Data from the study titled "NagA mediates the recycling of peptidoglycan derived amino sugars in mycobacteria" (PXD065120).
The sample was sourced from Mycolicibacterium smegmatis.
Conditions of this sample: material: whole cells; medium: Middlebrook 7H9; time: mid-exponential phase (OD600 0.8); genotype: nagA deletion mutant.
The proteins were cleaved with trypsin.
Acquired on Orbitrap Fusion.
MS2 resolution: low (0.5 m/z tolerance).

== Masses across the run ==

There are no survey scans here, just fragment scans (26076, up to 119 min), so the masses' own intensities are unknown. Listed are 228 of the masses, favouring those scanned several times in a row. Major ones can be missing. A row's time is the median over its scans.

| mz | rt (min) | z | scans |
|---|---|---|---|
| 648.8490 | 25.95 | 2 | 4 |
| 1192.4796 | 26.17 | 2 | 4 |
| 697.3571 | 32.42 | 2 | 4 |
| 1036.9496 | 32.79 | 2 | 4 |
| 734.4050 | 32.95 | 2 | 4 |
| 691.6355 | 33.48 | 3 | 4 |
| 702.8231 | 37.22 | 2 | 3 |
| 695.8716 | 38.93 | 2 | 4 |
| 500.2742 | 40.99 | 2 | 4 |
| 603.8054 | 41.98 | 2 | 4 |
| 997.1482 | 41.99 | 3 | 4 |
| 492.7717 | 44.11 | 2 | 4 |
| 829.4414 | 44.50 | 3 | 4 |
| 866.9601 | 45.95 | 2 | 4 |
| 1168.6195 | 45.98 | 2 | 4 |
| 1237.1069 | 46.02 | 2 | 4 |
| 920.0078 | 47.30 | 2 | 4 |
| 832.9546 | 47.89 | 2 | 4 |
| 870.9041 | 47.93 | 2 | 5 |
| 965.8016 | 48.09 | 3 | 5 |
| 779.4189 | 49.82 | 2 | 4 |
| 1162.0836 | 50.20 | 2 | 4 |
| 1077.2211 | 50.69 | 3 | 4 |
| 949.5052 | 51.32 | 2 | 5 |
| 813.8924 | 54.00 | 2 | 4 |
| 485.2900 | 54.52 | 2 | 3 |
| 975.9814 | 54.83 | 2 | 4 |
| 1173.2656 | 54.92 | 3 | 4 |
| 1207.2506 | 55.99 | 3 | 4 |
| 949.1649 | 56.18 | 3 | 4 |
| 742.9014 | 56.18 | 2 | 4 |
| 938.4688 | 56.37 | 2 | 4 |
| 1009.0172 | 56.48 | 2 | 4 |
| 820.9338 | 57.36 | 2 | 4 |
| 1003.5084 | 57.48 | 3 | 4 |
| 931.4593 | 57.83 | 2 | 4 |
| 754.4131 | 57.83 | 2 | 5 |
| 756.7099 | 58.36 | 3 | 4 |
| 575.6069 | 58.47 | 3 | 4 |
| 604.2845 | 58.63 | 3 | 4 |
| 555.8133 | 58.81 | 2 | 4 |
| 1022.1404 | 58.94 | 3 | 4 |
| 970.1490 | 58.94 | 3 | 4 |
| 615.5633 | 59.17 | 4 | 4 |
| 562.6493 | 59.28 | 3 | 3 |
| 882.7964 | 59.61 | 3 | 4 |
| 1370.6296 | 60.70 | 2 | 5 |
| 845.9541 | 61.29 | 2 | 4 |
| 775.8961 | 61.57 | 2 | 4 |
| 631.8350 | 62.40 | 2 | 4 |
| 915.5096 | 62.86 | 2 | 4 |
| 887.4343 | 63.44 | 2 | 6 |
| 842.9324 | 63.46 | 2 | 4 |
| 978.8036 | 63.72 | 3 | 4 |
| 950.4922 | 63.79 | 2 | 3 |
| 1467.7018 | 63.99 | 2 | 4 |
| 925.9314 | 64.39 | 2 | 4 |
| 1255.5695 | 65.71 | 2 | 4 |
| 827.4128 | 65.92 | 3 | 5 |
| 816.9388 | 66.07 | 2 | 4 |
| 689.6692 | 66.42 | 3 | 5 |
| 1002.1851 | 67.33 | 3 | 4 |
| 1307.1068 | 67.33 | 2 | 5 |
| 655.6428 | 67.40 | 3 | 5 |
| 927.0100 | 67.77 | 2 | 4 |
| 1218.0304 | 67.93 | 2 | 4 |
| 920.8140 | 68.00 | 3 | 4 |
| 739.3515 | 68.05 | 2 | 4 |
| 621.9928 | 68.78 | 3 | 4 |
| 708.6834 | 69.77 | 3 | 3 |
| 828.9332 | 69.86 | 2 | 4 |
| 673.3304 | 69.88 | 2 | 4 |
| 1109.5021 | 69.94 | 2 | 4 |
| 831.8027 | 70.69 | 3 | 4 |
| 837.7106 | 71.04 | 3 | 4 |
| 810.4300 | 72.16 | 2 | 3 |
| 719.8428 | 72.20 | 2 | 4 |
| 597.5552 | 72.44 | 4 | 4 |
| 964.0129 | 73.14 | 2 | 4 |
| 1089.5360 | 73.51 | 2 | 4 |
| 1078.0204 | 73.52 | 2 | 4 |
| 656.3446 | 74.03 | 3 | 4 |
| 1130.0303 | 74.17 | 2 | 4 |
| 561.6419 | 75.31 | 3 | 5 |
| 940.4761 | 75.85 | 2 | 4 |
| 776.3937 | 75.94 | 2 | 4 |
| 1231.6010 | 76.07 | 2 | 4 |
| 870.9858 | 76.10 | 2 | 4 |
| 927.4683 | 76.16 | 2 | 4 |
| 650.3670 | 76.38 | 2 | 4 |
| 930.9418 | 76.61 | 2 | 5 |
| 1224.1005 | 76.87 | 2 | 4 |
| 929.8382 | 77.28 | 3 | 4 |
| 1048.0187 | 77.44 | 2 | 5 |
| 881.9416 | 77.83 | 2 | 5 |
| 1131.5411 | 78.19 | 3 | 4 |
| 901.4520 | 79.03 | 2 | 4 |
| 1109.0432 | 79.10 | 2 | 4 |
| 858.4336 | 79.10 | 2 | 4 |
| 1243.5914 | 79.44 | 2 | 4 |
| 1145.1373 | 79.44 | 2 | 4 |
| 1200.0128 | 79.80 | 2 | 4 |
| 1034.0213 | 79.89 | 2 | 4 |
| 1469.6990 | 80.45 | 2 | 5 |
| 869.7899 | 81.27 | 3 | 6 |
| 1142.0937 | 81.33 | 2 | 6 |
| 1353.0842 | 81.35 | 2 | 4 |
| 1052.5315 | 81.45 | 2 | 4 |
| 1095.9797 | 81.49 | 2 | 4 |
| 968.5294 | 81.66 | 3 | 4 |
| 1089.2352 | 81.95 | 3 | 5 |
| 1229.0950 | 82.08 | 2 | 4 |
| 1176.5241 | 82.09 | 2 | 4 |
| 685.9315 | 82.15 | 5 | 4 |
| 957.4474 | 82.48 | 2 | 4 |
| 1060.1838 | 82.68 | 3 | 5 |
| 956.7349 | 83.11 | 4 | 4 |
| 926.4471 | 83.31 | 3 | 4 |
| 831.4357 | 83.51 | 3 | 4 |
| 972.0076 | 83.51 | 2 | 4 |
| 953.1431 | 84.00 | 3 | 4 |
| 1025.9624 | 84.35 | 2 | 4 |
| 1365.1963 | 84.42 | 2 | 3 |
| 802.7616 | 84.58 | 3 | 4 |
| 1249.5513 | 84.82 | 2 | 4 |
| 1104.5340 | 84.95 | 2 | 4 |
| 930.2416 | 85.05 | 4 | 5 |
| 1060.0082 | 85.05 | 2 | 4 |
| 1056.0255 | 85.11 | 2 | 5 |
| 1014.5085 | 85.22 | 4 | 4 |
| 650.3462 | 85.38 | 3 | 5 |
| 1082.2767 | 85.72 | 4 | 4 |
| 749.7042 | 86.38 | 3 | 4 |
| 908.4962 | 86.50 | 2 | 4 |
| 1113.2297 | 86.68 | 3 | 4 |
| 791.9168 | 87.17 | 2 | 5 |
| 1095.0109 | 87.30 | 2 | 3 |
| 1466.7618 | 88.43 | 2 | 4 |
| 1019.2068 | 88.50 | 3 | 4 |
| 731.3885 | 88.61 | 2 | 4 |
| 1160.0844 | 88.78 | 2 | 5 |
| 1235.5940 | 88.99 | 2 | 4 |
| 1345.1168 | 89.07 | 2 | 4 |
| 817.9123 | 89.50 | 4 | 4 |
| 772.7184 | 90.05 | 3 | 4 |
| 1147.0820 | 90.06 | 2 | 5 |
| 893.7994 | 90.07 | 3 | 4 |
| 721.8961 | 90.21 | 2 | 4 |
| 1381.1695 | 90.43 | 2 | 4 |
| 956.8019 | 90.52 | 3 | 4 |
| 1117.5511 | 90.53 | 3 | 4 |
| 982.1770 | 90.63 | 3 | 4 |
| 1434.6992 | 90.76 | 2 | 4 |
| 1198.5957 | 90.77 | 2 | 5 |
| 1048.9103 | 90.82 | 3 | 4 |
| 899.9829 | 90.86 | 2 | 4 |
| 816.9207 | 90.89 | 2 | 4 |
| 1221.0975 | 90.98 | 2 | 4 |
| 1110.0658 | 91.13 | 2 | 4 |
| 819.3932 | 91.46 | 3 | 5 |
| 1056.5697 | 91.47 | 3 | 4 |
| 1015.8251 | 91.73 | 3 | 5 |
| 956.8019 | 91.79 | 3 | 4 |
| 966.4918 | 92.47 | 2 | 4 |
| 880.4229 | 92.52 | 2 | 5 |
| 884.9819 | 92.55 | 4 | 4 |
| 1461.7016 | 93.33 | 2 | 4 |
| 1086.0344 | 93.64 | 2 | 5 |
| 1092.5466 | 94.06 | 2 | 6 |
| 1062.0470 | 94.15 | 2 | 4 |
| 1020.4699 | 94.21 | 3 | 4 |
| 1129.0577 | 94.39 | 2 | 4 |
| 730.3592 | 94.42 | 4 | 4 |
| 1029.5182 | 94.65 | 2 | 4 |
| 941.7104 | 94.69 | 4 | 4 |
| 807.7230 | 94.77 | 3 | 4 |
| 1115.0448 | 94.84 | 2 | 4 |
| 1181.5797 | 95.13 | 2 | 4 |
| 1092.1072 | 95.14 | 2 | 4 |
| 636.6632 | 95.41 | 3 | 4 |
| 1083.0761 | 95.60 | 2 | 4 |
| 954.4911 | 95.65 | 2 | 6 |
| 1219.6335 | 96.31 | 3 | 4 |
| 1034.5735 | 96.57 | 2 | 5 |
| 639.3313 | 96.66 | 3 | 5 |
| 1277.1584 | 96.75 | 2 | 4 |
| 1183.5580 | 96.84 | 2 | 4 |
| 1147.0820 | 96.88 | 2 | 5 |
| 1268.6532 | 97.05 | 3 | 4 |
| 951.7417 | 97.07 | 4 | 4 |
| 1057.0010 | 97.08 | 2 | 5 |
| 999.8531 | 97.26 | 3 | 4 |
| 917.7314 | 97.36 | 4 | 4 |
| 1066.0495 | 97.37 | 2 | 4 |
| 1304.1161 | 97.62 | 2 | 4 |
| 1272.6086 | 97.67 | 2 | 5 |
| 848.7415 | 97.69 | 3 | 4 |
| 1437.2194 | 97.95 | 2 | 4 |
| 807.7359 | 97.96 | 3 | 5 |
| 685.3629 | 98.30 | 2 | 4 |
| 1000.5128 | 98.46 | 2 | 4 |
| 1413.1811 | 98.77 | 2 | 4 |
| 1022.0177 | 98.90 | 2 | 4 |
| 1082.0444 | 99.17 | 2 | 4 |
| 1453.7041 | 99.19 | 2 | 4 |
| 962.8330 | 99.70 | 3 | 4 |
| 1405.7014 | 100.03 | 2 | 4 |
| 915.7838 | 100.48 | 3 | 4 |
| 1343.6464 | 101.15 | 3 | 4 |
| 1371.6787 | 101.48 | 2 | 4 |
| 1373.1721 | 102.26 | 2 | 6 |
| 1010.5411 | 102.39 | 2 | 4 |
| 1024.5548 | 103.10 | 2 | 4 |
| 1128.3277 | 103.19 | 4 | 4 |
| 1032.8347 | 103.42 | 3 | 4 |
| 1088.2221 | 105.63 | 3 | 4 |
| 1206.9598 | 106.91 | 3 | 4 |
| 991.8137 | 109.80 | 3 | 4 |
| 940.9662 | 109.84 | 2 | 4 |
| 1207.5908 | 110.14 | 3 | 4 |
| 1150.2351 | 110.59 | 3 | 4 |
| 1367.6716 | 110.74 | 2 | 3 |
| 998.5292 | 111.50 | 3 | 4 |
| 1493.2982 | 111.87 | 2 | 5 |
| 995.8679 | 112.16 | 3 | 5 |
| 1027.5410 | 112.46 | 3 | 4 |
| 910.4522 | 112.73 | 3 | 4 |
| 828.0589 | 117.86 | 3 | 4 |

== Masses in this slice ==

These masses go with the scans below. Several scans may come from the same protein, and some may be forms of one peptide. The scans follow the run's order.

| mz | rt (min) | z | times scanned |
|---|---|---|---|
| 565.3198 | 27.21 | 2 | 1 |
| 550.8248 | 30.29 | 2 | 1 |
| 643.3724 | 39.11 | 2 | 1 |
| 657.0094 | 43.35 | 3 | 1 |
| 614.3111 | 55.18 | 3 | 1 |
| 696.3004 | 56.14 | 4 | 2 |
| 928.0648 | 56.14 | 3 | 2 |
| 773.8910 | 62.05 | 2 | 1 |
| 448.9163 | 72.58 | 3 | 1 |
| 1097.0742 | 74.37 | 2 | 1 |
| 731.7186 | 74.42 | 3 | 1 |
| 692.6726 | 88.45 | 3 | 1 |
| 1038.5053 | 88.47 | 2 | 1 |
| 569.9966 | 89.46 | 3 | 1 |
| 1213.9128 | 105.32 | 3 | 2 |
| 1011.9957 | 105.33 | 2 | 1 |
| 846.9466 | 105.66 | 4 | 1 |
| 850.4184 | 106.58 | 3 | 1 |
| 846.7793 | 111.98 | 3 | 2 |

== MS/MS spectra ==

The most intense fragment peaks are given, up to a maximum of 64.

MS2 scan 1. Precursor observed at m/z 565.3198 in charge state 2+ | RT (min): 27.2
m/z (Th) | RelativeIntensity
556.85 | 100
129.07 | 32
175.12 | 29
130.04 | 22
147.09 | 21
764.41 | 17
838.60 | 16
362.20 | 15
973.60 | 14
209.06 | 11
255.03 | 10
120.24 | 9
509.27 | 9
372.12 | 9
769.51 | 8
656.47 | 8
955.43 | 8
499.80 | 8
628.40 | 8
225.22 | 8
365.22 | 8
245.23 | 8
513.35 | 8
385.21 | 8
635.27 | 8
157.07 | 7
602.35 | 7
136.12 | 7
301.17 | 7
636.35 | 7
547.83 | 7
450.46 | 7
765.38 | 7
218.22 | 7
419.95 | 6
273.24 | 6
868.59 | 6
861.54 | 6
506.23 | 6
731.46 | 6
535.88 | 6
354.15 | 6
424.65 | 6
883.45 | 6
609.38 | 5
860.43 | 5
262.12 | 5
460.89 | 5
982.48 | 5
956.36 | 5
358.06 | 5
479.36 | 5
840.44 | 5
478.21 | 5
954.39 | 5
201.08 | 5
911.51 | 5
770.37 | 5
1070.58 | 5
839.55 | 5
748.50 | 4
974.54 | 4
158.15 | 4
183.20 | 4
Peak identities:
129.07,a(1)
175.12,y(1)
973.60,y(9)
769.51,b(7)
656.47,b(6)
628.40,a(6)
245.23,y(2)-NH3
513.35,y(5)-H2O
157.07,y(1)-H2O
602.35,y(6)
868.59,b(8)
731.46,y(7)
860.43,y(8)
262.12,y(2)
770.37,b(7) isotope
974.54,y(9) isotope
Sequence: RLEEAGLVSR
Posterior probability: 99%
Protein: MarR-family transcriptional regulator (MSMEI_4361, I7GC92)

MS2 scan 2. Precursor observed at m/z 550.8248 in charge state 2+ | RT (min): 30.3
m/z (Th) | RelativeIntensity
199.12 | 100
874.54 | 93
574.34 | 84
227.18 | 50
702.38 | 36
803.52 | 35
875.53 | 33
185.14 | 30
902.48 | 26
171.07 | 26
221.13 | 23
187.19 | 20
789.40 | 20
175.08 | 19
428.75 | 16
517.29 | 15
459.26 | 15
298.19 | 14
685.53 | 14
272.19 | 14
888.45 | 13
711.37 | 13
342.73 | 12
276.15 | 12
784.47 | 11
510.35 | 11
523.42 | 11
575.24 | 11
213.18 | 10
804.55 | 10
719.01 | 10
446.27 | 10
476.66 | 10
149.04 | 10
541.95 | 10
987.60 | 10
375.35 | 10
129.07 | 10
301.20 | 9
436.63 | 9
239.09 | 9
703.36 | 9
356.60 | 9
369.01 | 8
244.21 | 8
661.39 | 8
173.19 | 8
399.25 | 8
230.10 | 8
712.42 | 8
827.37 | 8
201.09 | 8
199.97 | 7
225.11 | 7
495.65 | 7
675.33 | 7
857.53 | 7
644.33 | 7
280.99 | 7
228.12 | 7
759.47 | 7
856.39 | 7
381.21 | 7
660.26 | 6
Peak identities:
199.12,a(2)
874.54,y(9)
574.34,y(6)
227.18,b(2)
702.38,y(7)
803.52,y(8)
875.53,y(9) isotope
175.08,y(1)
517.29,y(5)
298.19,b(3)
276.15,y(2)
510.35,b(5)-NH3
575.24,y(6) isotope
804.55,y(8) isotope
446.27,y(4)
541.95,precursor-H2O^2+
987.60,y(10)
375.35,y(3)
703.36,y(7) isotope
399.25,b(4)
857.53,y(9)-NH3
856.39,y(9)-H2O
381.21,b(4)-H2O
Sequence: LLATQGAAVTR
Posterior probability: 99%
Protein: Arginine--tRNA ligase (argS, Q9X5M0)

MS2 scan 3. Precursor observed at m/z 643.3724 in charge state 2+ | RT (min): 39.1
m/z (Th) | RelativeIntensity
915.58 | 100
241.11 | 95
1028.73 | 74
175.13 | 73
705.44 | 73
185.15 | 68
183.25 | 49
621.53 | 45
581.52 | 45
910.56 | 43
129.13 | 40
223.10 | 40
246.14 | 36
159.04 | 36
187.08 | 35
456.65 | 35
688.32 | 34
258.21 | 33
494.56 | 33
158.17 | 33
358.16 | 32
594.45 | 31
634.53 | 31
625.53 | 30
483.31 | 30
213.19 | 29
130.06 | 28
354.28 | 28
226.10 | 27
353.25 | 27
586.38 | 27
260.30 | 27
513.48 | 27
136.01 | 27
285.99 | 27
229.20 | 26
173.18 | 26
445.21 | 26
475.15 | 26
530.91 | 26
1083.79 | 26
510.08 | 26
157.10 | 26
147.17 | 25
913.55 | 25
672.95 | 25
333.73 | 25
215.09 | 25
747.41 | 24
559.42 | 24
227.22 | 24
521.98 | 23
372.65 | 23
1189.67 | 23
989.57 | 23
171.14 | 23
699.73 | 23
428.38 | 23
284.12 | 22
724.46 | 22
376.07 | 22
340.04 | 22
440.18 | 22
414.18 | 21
Peak identities:
915.58,y(8)
241.11,b(2)-NH3
1028.73,y(9)
175.13,y(1)
705.44,y(6)
581.52,b(5)
246.14,y(2)
258.21,b(2)
634.53,precursor-H2O^2+
354.28,b(3)-NH3
353.25,b(3)-H2O or y(6)^2+
136.01,Y immonium
229.20,y(2)-NH3
445.21,y(4)
157.10,y(1)-H2O
428.38,y(4)-NH3
Sequence: TRLPLPYAQAR
Posterior probability: 99%
Protein: MarR-family transcriptional regulator (MSMEI_4361, I7GC92)

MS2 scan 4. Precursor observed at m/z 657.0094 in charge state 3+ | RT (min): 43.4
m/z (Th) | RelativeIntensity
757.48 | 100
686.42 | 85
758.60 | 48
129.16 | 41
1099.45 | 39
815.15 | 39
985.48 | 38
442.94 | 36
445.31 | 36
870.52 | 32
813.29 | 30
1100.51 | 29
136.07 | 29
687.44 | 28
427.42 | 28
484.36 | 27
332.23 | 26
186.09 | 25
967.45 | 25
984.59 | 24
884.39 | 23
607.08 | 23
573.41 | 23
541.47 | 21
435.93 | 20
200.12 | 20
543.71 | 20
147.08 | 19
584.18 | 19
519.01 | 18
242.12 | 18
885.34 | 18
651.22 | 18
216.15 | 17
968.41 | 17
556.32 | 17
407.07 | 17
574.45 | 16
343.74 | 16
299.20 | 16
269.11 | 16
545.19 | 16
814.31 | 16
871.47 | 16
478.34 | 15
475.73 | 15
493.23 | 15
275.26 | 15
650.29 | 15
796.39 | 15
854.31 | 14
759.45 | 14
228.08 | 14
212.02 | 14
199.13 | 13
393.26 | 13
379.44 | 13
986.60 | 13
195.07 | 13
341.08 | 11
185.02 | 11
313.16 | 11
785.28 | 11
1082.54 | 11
Peak identities:
757.48,y(7)
686.42,y(6)
758.60,y(7) isotope
129.16,y(1)-H2O
1099.45,b(10)
815.15,y(15)^2+
985.48,b(9)
442.94,b(8)^2+
445.31,y(4)
870.52,y(8)
813.29,b(7)
1100.51,b(10) isotope
136.07,Y immonium
687.44,y(6) isotope
332.23,y(3)
984.59,y(9)
884.39,b(8)
607.08,b(11)^2+
573.41,y(5)
435.93,y(8)^2+
543.71,y(15)^3+ or y(10)^2+
147.08,y(1)
556.32,y(5)-NH3
343.74,y(6)^2+
814.31,b(7) isotope
871.47,y(8) isotope
478.34,b(4)
493.23,b(9)^2+ or y(9)^2+
275.26,y(2)
650.29,b(6)
212.02,b(2)
379.44,y(7)^2+
986.60,b(9) isotope
195.07,b(2)-NH3
341.08,b(3)
313.16,a(3)
785.28,a(7)
Sequence: NPEHGDYATNLALQLGKK
Posterior probability: 99%
Protein: Arginine--tRNA ligase (argS, Q9X5M0)

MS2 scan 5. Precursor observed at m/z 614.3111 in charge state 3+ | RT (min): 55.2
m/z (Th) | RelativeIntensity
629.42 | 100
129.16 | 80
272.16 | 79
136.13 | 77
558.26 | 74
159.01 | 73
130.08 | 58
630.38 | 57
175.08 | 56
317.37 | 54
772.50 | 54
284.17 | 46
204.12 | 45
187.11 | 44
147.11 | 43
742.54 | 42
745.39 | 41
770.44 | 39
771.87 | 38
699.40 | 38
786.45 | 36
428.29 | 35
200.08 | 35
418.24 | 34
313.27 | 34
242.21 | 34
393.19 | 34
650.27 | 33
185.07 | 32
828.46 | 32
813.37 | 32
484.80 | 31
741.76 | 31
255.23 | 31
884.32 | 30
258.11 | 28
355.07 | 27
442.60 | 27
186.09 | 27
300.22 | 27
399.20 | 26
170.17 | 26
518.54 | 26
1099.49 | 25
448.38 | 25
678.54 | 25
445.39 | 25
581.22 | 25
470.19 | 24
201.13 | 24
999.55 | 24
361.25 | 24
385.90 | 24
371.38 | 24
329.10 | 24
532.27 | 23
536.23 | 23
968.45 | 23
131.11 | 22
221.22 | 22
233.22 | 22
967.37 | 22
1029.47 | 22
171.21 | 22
Against scan 4, this peptide measures about 128.09 Da lighter. The peaks in common include scan 4's b(6), b(7), b(8), b(8)^2+, b(10) and y(1). Moved by the same mass: that scan's y(3) to 204.12 (y(2) here), y(4) to 317.37 (y(3) here), y(5) to 445.39 (y(4) here), y(6) to 558.26 (y(5) here), y(7) to 629.42 (y(6) here).
Peak identities:
629.42,y(6)
136.13,Y immonium
558.26,y(5)
317.37,y(3)
204.12,y(2)
147.11,y(1)
742.54,y(7)
650.27,b(6)
813.37,b(7)
884.32,b(8)
442.60,b(8)^2+
300.22,y(3)-NH3
1099.49,b(10)
445.39,y(4)
967.37,b(9)-H2O
Sequence: NPEHGDYATNLALQLGK
Posterior probability: 99%
Protein: Arginine--tRNA ligase (argS, Q9X5M0)

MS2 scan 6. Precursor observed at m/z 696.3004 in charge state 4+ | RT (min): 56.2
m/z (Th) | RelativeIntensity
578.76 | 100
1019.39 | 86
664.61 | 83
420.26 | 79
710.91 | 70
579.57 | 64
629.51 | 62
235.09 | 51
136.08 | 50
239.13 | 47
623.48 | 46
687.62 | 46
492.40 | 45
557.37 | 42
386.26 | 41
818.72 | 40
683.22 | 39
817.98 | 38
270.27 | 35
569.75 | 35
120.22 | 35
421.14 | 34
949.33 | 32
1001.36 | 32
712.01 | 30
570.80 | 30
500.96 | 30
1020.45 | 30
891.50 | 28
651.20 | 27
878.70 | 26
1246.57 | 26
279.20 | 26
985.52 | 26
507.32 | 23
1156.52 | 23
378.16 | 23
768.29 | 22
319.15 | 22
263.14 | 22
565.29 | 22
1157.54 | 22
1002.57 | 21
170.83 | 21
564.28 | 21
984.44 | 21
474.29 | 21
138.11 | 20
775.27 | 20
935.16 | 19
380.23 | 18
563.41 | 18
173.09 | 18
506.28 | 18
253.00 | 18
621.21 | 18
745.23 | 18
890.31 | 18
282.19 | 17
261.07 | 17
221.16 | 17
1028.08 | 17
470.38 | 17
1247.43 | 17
Peak identities:
578.76,y(10)^2+
1019.39,y(9)
420.26,y(4)
710.91,y(12)^2+
629.51,y(11)^2+
136.08,Y immonium
557.37,y(5)
818.72,y(21)^3+
817.98,y(14)^2+
120.22,F immonium
949.33,y(16)^2+
1001.36,b(9)
1020.45,y(9) isotope
891.50,y(15)^2+
1246.57,b(11)-NH3
279.20,y(5)^2+
507.32,y(13)^3+
1156.52,y(10)
768.29,b(7)-NH3
319.15,y(3)
564.28,b(5)-NH3
984.44,b(9)-NH3
474.29,y(12)^3+
775.27,y(7)
563.41,b(5)-H2O
890.31,y(8)
1028.08,y(18)^2+
1247.43,b(11)-NH3 isotope
Sequence: QSLHDFGTDFDVYTHEDSMHTSGR
Posterior probability: 99%
Protein: Arginine--tRNA ligase (argS, Q9X5M0)

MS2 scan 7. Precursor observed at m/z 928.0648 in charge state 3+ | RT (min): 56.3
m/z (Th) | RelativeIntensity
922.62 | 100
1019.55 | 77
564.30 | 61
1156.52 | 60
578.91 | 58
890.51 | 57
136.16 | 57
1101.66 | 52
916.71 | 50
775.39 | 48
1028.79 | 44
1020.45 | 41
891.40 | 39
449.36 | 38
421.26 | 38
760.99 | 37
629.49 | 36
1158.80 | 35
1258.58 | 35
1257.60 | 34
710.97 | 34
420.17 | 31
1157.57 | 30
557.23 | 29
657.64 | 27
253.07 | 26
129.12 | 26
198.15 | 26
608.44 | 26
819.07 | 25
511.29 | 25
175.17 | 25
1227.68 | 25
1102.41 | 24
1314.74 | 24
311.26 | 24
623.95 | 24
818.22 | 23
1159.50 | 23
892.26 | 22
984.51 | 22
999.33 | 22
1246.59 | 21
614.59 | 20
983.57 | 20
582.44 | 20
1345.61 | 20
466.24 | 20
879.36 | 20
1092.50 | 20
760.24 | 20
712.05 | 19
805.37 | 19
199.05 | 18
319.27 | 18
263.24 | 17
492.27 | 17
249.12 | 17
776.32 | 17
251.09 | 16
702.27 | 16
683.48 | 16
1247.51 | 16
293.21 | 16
The same neutral mass as scan 6, in a different charge state and at about the same time. Shared peaks include that scan's y(8), y(9), y(10), y(10)^2+, y(11)^2+, y(12)^2+, y(14)^2+ and y(21)^3+.
Peak identities:
1019.55,y(9)
564.30,b(5)-NH3
1156.52,y(10)
578.91,y(10)^2+
890.51,y(8)
136.16,Y immonium
1101.66,y(19)^2+
775.39,y(7)
1020.45,y(9) isotope
629.49,y(11)^2+
1158.80,y(20)^2+
1257.60,y(11)
710.97,y(12)^2+
420.17,y(4)
1157.57,y(10) isotope
557.23,y(5)
198.15,b(2)-H2O
819.07,y(21)^3+
175.17,y(1)
1227.68,y(21)^2+
311.26,b(3)-H2O
818.22,y(14)^2+
984.51,b(9)-NH3
999.33,y(17)^2+
1246.59,b(11)-NH3
983.57,b(9)-H2O
466.24,b(4)
1092.50,y(19)-H2O^2+
760.24,y(13)^2+
319.27,y(3)
776.32,y(7) isotope
1247.51,b(11)-NH3 isotope
Sequence: QSLHDFGTDFDVYTHEDSMHTSGR
Posterior probability: 99%
Protein: Arginine--tRNA ligase (argS, Q9X5M0)

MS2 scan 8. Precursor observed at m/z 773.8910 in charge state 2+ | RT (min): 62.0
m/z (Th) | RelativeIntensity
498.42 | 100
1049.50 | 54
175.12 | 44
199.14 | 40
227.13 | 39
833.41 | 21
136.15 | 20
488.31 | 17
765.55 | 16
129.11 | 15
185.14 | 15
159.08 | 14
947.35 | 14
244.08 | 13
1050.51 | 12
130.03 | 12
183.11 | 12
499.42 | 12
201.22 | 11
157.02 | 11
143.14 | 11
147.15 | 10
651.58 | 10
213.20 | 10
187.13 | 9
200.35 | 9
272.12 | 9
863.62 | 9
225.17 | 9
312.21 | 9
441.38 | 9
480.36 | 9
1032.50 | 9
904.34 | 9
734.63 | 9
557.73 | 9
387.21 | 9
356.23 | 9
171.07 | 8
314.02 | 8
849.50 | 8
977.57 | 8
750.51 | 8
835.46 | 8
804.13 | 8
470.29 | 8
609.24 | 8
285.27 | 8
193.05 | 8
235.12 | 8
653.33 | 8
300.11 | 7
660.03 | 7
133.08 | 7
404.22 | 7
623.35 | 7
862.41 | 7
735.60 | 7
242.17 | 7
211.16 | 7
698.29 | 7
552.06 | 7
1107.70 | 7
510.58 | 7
Peak identities:
199.14,a(2)
227.13,b(2)
488.31,y(4)
947.35,y(8)-NH3
244.08,y(2)-H2O
849.50,b(8)
835.46,y(7)
470.29,y(4)-H2O
133.08,y(1)
698.29,y(6)
Sequence: LLADVAEHPLPEEN
Posterior probability: 90%
Protein: MarR-family transcriptional regulator (MSMEI_4361, I7GC92)

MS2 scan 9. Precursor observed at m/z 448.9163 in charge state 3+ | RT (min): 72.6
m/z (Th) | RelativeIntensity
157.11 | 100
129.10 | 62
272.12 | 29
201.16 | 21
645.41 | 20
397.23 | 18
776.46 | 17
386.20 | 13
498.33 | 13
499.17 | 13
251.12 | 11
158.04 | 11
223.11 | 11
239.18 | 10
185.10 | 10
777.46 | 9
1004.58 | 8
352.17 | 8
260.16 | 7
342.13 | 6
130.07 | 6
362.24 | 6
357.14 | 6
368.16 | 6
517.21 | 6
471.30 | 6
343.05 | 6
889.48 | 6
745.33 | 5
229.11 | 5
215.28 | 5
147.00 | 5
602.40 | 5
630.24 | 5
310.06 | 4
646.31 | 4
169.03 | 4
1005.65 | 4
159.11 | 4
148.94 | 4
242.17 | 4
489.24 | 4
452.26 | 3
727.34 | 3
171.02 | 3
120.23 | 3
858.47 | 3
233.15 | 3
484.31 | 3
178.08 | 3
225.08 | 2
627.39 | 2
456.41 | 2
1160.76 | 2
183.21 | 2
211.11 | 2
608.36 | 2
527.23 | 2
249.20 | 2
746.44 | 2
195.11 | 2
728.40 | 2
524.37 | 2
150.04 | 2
Peak identities:
157.11,a(2)
129.10,y(1)-H2O
645.41,y(5)
397.23,y(3)
776.46,y(6)
498.33,y(4)
185.10,b(2)
777.46,y(6) isotope
1004.58,y(8)
260.16,y(2)
889.48,y(7)
646.31,y(5) isotope
1005.65,y(8) isotope
120.23,F immonium
627.39,y(5)-H2O
456.41,b(5)
1160.76,y(10)
Sequence: AIGVDLMFTHIK
Posterior probability: 99%
Protein: Arginine--tRNA ligase (argS, Q9X5M0)

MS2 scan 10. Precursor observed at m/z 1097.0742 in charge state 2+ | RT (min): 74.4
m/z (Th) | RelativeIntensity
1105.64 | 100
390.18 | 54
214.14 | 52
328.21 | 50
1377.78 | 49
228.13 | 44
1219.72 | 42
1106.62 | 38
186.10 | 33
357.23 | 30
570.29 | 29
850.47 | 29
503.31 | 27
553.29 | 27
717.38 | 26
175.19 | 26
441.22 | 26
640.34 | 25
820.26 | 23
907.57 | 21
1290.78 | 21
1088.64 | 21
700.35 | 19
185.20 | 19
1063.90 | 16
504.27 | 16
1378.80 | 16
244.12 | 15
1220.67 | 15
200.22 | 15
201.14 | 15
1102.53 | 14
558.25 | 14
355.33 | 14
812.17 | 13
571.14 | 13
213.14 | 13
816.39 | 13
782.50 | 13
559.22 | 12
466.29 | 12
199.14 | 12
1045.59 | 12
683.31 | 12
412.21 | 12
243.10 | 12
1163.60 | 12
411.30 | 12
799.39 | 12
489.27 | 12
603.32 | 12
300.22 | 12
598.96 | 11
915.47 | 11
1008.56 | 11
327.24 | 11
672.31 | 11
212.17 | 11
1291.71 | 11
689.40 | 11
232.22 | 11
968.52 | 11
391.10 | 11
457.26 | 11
Peak identities:
1105.64,y(11)
390.18,y(4)
214.14,b(2)
328.21,b(3)
1377.78,y(14)
1219.72,y(12)
1106.62,y(11) isotope
186.10,a(2)
570.29,b(5)
850.47,y(8)
503.31,y(5)
553.29,b(5)-NH3
717.38,b(6)
175.19,y(1)
441.22,b(4)
640.34,y(6)
907.57,y(9)
1290.78,y(13)
700.35,b(6)-NH3
1378.80,y(14) isotope
1220.67,y(12) isotope
571.14,b(5) isotope
816.39,b(7)
799.39,b(7)-NH3
300.22,a(3)
1008.56,y(10)
1291.71,y(13) isotope
689.40,a(6) or y(14)^2+
391.10,y(4) isotope
Sequence: NVNLEFVSANPTGPIHIGGTR
Posterior probability: 99%
Protein: Arginine--tRNA ligase (argS, Q9X5M0)

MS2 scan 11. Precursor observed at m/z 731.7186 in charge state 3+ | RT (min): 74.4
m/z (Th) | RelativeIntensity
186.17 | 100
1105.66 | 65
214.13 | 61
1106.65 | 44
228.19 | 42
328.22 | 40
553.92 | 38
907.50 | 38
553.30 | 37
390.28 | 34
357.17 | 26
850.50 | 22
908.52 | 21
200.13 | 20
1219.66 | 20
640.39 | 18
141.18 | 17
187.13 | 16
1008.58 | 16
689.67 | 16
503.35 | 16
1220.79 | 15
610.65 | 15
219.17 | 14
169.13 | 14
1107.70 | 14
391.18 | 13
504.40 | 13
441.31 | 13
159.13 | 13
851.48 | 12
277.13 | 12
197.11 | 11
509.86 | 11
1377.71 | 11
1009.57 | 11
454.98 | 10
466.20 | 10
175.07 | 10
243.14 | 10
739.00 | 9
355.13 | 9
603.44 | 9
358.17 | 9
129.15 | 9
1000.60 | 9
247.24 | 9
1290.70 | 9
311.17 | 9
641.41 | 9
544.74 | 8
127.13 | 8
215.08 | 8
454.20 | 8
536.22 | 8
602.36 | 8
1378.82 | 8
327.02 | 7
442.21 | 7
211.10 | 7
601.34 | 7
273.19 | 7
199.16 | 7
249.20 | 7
The same neutral mass as scan 10, at another charge and at about the same time. The peaks in common include scan 10's y(6), y(8), y(9), y(10), y(11), y(12), y(13) and y(14).
Peak identities:
186.17,a(2)
1105.66,y(11)
214.13,b(2)
1106.65,y(11) isotope
328.22,b(3)
907.50,y(9)
553.30,y(11)^2+
390.28,y(4)
850.50,y(8)
908.52,y(9) isotope
1219.66,y(12)
640.39,y(6)
1008.58,y(10)
689.67,y(14)^2+
503.35,y(5)
1220.79,y(12) isotope
610.65,y(12)^2+
441.31,b(4)
851.48,y(8) isotope
197.11,b(2)-NH3
1377.71,y(14)
1009.57,y(10) isotope
175.07,y(1)
739.00,y(15)^2+
1290.70,y(13)
311.17,b(3)-NH3
641.41,y(6) isotope
1378.82,y(14) isotope
601.34,y(12)-H2O^2+
Sequence: NVNLEFVSANPTGPIHIGGTR
Posterior probability: 99%
Protein: Arginine--tRNA ligase (argS, Q9X5M0)

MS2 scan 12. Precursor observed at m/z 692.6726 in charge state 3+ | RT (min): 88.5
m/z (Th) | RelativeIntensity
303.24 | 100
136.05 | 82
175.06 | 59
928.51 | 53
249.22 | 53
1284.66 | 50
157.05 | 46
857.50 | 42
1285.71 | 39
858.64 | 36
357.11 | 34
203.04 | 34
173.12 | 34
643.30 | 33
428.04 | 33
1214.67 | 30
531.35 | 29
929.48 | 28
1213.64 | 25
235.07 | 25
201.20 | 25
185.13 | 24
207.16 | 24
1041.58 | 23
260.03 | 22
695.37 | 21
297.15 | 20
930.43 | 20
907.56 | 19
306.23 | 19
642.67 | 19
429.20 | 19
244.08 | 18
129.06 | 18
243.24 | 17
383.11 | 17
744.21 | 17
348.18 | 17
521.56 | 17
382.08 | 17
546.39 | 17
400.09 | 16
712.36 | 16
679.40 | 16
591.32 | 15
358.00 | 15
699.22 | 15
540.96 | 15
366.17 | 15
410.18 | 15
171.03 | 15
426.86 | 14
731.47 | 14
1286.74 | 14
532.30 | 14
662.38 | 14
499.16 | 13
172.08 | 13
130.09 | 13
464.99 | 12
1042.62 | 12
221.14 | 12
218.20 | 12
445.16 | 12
Peak identities:
303.24,y(2)
136.05,Y immonium
175.06,y(1) or a(2)
928.51,y(7)
1284.66,y(11)
157.05,y(1)-H2O
857.50,y(6)
1285.71,y(11) isotope
357.11,b(4)-NH3
203.04,b(2)
643.30,y(11)^2+
531.35,y(4)
929.48,y(7) isotope
1213.64,y(10)
185.13,b(2)-H2O
1041.58,y(8)
260.03,b(3)
679.40,b(7)
499.16,b(6)-NH3
464.99,y(7)^2+
1042.62,y(8) isotope
445.16,b(5)
Sequence: SDGNAAYIAGDLAYYLDKR
Posterior probability: 99%
Protein: Arginine--tRNA ligase (argS, Q9X5M0)

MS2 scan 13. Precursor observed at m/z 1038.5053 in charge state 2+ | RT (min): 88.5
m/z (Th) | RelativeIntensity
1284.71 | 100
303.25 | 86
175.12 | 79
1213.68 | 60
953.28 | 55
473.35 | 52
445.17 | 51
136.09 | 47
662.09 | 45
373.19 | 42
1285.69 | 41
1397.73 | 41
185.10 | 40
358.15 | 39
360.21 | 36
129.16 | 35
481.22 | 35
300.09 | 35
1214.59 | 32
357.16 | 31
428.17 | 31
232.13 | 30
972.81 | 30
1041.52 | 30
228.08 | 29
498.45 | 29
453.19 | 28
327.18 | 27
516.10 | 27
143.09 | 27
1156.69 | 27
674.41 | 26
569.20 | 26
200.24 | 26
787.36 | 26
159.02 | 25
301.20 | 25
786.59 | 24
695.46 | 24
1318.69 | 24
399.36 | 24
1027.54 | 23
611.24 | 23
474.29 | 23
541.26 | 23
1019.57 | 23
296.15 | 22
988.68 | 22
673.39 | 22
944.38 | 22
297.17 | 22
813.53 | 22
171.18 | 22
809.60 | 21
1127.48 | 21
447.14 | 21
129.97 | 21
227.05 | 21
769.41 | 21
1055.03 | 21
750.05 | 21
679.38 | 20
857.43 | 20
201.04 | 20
The same neutral mass as scan 12, at another charge and at about the same time. Shared peaks include scan 12's b(5), b(7), y(2), y(6), y(8), y(10) and y(11).
Peak identities:
1284.71,y(11)
303.25,y(2)
175.12,y(1) or a(2)
1213.68,y(10)
445.17,b(5)
136.09,Y immonium
1285.69,y(11) isotope
1397.73,y(12)
185.10,b(2)-H2O
1214.59,y(10) isotope
357.16,b(4)-NH3
428.17,b(5)-NH3
232.13,a(3)
1041.52,y(8)
516.10,b(6)
1156.69,y(9)
679.38,b(7)
857.43,y(6)
Sequence: SDGNAAYIAGDLAYYLDKR
Posterior probability: 99%
Protein: Arginine--tRNA ligase (argS, Q9X5M0)

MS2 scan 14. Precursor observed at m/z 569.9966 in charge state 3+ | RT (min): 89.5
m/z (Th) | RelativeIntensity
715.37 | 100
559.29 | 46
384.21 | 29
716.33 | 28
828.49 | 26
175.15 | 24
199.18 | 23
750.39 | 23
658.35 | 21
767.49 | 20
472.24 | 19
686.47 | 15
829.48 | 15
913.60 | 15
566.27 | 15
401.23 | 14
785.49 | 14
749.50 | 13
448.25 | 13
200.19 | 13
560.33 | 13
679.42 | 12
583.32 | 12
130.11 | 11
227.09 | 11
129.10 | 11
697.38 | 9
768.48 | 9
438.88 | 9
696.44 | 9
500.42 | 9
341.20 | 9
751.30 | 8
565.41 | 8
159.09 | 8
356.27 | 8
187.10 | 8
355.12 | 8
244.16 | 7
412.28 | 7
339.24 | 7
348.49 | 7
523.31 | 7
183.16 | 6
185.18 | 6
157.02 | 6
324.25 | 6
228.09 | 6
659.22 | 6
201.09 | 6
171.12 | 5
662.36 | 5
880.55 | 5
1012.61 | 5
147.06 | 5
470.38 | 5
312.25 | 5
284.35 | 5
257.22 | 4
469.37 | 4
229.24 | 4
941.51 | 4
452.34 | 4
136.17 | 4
Peak identities:
715.37,y(7)
559.29,y(5)
384.21,b(8)^2+ or y(3)-NH3
716.33,y(7) isotope
828.49,y(8)
175.15,y(1)
750.39,b(8)-NH3
658.35,y(6)
767.49,b(8)
472.24,y(4)
829.48,y(8) isotope
566.27,b(6)-NH3 or b(12)-H2O^2+
401.23,y(3)
560.33,y(5) isotope
679.42,b(7)-NH3
583.32,b(6)
697.38,y(7)-H2O
768.48,b(8) isotope
696.44,b(7)
341.20,b(3)
751.30,b(8)-NH3 isotope
565.41,b(6)-H2O
412.28,b(4)
157.02,y(1)-H2O
324.25,b(3)-NH3
659.22,y(6) isotope
880.55,b(9)
1012.61,y(10)
941.51,y(9)
Sequence: QVIANGLAILGVSAPER
Posterior probability: 99%
Protein: Arginine--tRNA ligase (argS, Q9X5M0)

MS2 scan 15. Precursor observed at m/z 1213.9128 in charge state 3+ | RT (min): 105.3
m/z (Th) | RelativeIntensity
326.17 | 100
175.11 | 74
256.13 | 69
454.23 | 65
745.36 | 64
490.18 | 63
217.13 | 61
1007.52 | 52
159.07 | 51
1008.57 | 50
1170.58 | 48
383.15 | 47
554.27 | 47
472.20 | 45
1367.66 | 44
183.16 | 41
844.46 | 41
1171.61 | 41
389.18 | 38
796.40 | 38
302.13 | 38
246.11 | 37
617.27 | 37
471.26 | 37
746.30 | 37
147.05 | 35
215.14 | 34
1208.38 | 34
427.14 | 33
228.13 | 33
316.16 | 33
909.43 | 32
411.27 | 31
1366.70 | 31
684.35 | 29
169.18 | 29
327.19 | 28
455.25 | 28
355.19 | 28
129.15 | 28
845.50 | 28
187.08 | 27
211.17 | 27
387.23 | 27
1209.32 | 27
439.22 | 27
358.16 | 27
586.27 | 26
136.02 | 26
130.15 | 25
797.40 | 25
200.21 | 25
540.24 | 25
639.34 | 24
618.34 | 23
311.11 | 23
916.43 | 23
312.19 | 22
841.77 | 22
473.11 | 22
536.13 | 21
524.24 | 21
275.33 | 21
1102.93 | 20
Peak identities:
175.11,y(1)
256.13,b(3)-H2O
454.23,y(4)
745.36,y(6)
490.18,b(5)
1007.52,y(8)
159.07,W immonium
1170.58,y(9)
383.15,y(3)
472.20,b(5)-H2O
844.46,y(7)
1171.61,y(9) isotope
389.18,b(4)
246.11,y(2)
617.27,y(5)
746.30,y(6) isotope
147.05,a(2)
228.13,y(2)-H2O
1366.70,y(11)
845.50,y(7) isotope
586.27,y(9)^2+
136.02,Y immonium
Sequence: SSVDTPIDIDLELWSSASNENPVYYVQYAHAR
Posterior probability: 90%
Protein: Arginine--tRNA ligase (argS, Q9X5M0)

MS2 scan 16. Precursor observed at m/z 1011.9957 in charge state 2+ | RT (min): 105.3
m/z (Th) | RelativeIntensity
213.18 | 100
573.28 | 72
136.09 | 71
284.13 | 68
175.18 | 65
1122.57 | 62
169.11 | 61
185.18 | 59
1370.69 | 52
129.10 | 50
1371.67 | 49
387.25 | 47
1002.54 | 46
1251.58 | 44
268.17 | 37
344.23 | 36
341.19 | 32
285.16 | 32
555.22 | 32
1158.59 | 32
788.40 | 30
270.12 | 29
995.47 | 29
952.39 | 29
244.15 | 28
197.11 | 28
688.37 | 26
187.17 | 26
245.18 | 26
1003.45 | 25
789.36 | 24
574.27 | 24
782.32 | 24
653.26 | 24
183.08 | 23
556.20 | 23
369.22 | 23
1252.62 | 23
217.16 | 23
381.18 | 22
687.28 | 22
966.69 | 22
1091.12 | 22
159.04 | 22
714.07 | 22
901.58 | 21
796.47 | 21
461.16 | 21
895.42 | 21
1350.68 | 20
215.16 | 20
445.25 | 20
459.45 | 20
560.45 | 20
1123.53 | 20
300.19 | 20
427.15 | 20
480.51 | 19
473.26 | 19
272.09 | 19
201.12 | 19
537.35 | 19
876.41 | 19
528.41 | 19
Peak identities:
213.18,b(2)
573.28,y(4)
136.09,Y immonium
175.18,y(1)
1122.57,y(9)
185.18,a(2)
387.25,y(3)
1002.54,precursor-H2O^2+
1251.58,y(10)
344.23,b(3)
952.39,y(7)
688.37,y(5)
789.36,y(6)
574.27,y(4) isotope
369.22,y(3)-H2O
1252.62,y(10) isotope
159.04,W immonium
901.58,b(8)
1350.68,y(11)
1123.53,y(9) isotope
272.09,y(2)-H2O
Sequence: LVMLTDVEGLYTDWPDR
Posterior probability: 99%
Protein: Acetylglutamate kinase (argB, A0QYT0)

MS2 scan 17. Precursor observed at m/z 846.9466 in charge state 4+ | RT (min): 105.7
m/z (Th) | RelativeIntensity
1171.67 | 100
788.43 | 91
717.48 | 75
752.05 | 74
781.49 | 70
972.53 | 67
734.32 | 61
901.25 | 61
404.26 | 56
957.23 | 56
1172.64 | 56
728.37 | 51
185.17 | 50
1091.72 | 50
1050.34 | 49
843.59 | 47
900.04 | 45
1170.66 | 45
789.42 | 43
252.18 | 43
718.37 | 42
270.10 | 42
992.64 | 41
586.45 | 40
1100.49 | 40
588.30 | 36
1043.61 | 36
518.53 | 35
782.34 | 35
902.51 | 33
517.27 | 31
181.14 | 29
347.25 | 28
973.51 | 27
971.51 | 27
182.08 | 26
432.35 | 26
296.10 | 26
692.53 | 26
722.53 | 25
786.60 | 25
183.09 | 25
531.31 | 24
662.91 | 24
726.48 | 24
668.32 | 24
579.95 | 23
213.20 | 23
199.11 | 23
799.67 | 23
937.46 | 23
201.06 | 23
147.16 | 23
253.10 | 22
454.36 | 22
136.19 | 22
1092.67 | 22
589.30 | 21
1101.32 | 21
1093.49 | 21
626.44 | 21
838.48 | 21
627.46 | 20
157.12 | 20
Peak identities:
1171.67,b(24)^2+
788.43,y(8)
717.48,y(7)
781.49,b(8)
972.53,y(10)
404.26,y(4)
957.23,b(19)^2+
1050.34,b(21)^2+
843.59,b(17)^2+
900.04,b(18)^2+
789.42,y(8) isotope
718.37,y(7) isotope
992.64,b(20)^2+
1100.49,b(22)^2+
588.30,y(6)
1043.61,y(11)
782.34,b(8) isotope
517.27,y(5)
347.25,y(3)
973.51,y(10) isotope
692.53,b(7)-H2O or y(15)-H2O^2+
786.60,b(16)^2+
668.32,b(14)^2+
147.16,y(1)
Sequence: IPVVSTIAPDADGVVHNINADTAAAALAEALGAEK
Posterior probability: 98%
Protein: Acetylglutamate kinase (argB, A0QYT0)

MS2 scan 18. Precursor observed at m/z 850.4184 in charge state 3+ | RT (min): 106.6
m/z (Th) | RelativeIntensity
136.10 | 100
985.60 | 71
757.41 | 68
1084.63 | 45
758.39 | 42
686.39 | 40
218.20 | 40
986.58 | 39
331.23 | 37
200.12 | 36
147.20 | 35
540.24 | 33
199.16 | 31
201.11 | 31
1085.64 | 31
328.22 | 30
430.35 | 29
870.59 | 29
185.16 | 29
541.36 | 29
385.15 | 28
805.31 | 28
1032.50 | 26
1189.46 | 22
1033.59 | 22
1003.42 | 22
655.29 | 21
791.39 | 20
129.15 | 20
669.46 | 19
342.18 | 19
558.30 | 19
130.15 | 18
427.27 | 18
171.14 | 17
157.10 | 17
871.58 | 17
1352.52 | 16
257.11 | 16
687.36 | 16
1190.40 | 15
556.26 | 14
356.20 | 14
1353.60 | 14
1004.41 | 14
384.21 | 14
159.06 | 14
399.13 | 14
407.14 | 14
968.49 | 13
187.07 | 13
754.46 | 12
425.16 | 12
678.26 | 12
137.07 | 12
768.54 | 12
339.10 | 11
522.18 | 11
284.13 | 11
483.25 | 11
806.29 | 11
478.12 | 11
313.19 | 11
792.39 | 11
Peak identities:
136.10,Y immonium
985.60,y(9)
757.41,y(7)
1084.63,y(10)
758.39,y(7) isotope
686.39,y(6)
218.20,y(2)
986.58,y(9) isotope
331.23,y(3)
200.12,y(2)-H2O
147.20,y(1)
1085.64,y(10) isotope
430.35,y(4)
870.59,y(8)
385.15,b(4)
1189.46,b(12)
558.30,y(5)
871.58,y(8) isotope
1352.52,b(13)
687.36,y(6) isotope
1190.40,b(12) isotope
1353.60,b(13) isotope
159.06,a(2)
968.49,y(9)-NH3
187.07,b(2)
284.13,b(3)
313.19,y(3)-H2O
Sequence: GEPTPEDGYAGDYIVDIAQQVIAK
Posterior probability: 99%
Protein: Arginine--tRNA ligase (argS, Q9X5M0)

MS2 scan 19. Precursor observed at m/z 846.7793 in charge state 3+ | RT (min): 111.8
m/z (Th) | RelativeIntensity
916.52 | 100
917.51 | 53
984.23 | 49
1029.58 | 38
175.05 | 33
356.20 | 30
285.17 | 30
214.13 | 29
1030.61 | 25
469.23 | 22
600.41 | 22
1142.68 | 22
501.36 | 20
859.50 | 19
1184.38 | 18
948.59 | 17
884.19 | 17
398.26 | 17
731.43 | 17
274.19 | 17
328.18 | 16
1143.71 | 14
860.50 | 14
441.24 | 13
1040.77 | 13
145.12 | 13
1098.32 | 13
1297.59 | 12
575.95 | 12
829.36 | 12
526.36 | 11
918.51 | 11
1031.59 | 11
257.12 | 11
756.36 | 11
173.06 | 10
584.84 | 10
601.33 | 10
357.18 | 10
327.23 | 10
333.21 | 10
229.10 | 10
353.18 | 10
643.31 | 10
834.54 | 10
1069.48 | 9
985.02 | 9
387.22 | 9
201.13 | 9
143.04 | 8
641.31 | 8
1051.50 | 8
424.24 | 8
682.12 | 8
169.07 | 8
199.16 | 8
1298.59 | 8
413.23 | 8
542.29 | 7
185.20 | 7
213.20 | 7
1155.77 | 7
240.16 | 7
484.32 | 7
Peak identities:
916.52,y(8)
917.51,y(8) isotope
1029.58,y(9)
175.05,y(1)
356.20,b(5)
285.17,b(4)
214.13,b(3)
1030.61,y(9) isotope
469.23,b(6)
600.41,y(5)
1142.68,y(10)
501.36,y(4)
859.50,y(7)
731.43,y(6)
274.19,y(2)
328.18,a(5)
1143.71,y(10) isotope
1297.59,b(14)
575.95,b(13)-H2O^2+
526.36,b(7)
756.36,b(9)
584.84,b(13)^2+
601.33,y(5) isotope
357.18,b(5) isotope
834.54,y(15)-H2O^2+
1069.48,b(12)
387.22,y(3)
143.04,b(2)
641.31,b(8)
1051.50,b(12)-H2O
1298.59,b(14) isotope
185.20,y(3)-H2O^2+
484.32,y(4)-NH3
Sequence: AAAAALGDDPDTVEVLIGQMVNLVR
Posterior probability: 99%
Protein: Arginine--tRNA ligase (argS, Q9X5M0)

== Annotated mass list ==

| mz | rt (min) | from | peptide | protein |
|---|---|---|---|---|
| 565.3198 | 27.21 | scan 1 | RLEEAGLVSR | MarR-family transcriptional regulator (I7GC92) |
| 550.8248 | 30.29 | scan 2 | LLATQGAAVTR | argS |
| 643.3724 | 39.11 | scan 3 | TRLPLPYAQAR | MarR-family transcriptional regulator (I7GC92) |
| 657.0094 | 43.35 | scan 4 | NPEHGDYATNLALQLGKK | argS |
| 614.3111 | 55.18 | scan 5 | NPEHGDYATNLALQLGK | argS |
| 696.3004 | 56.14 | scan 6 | QSLHDFGTDFDVYTHEDSMHTSGR | argS |
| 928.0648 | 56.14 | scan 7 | QSLHDFGTDFDVYTHEDSMHTSGR | argS |
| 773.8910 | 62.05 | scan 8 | LLADVAEHPLPEEN | MarR-family transcriptional regulator (I7GC92) |
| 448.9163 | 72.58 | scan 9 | AIGVDLMFTHIK | argS |
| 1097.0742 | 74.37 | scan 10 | NVNLEFVSANPTGPIHIGGTR | argS |
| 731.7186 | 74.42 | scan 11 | NVNLEFVSANPTGPIHIGGTR | argS |
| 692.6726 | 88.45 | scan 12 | SDGNAAYIAGDLAYYLDKR | argS |
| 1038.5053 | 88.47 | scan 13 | SDGNAAYIAGDLAYYLDKR | argS |
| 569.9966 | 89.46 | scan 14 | QVIANGLAILGVSAPER | argS |
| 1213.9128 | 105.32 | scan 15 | SSVDTPIDIDLELWSSASNENPVYYVQYAHAR | argS |
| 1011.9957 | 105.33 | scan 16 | LVMLTDVEGLYTDWPDR | argB |
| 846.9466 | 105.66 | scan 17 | IPVVSTIAPDADGVVHNINADTAAAALAEALGAEK | argB |
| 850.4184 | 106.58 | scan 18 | GEPTPEDGYAGDYIVDIAQQVIAK | argS |
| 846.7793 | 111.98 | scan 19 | AAAAALGDDPDTVEVLIGQMVNLVR | argS |

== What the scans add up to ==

- Scans 1, 3 and 8: 3 peptides of MarR-family transcriptional regulator (MSMEI_4361, I7GC92). These scans cover residues 36-46, 79-88 and 146-159 of its 159 residues.
- Scans 2, 4, 5, 6, 7, 9, 10, 11, 12, 13, 14, 15, 18 and 19: 11 peptides of Arginine--tRNA ligase (argS, Q9X5M0). These scans cover residues 39-56, 122-142, 153-163, 187-210, 228-263, 302-320, 344-368, 404-435 and 533-549 of its 550 residues.
- Scans 16 and 17: 2 peptides of Acetylglutamate kinase (argB, A0QYT0). These scans cover residues 173-224 of its 293 residues.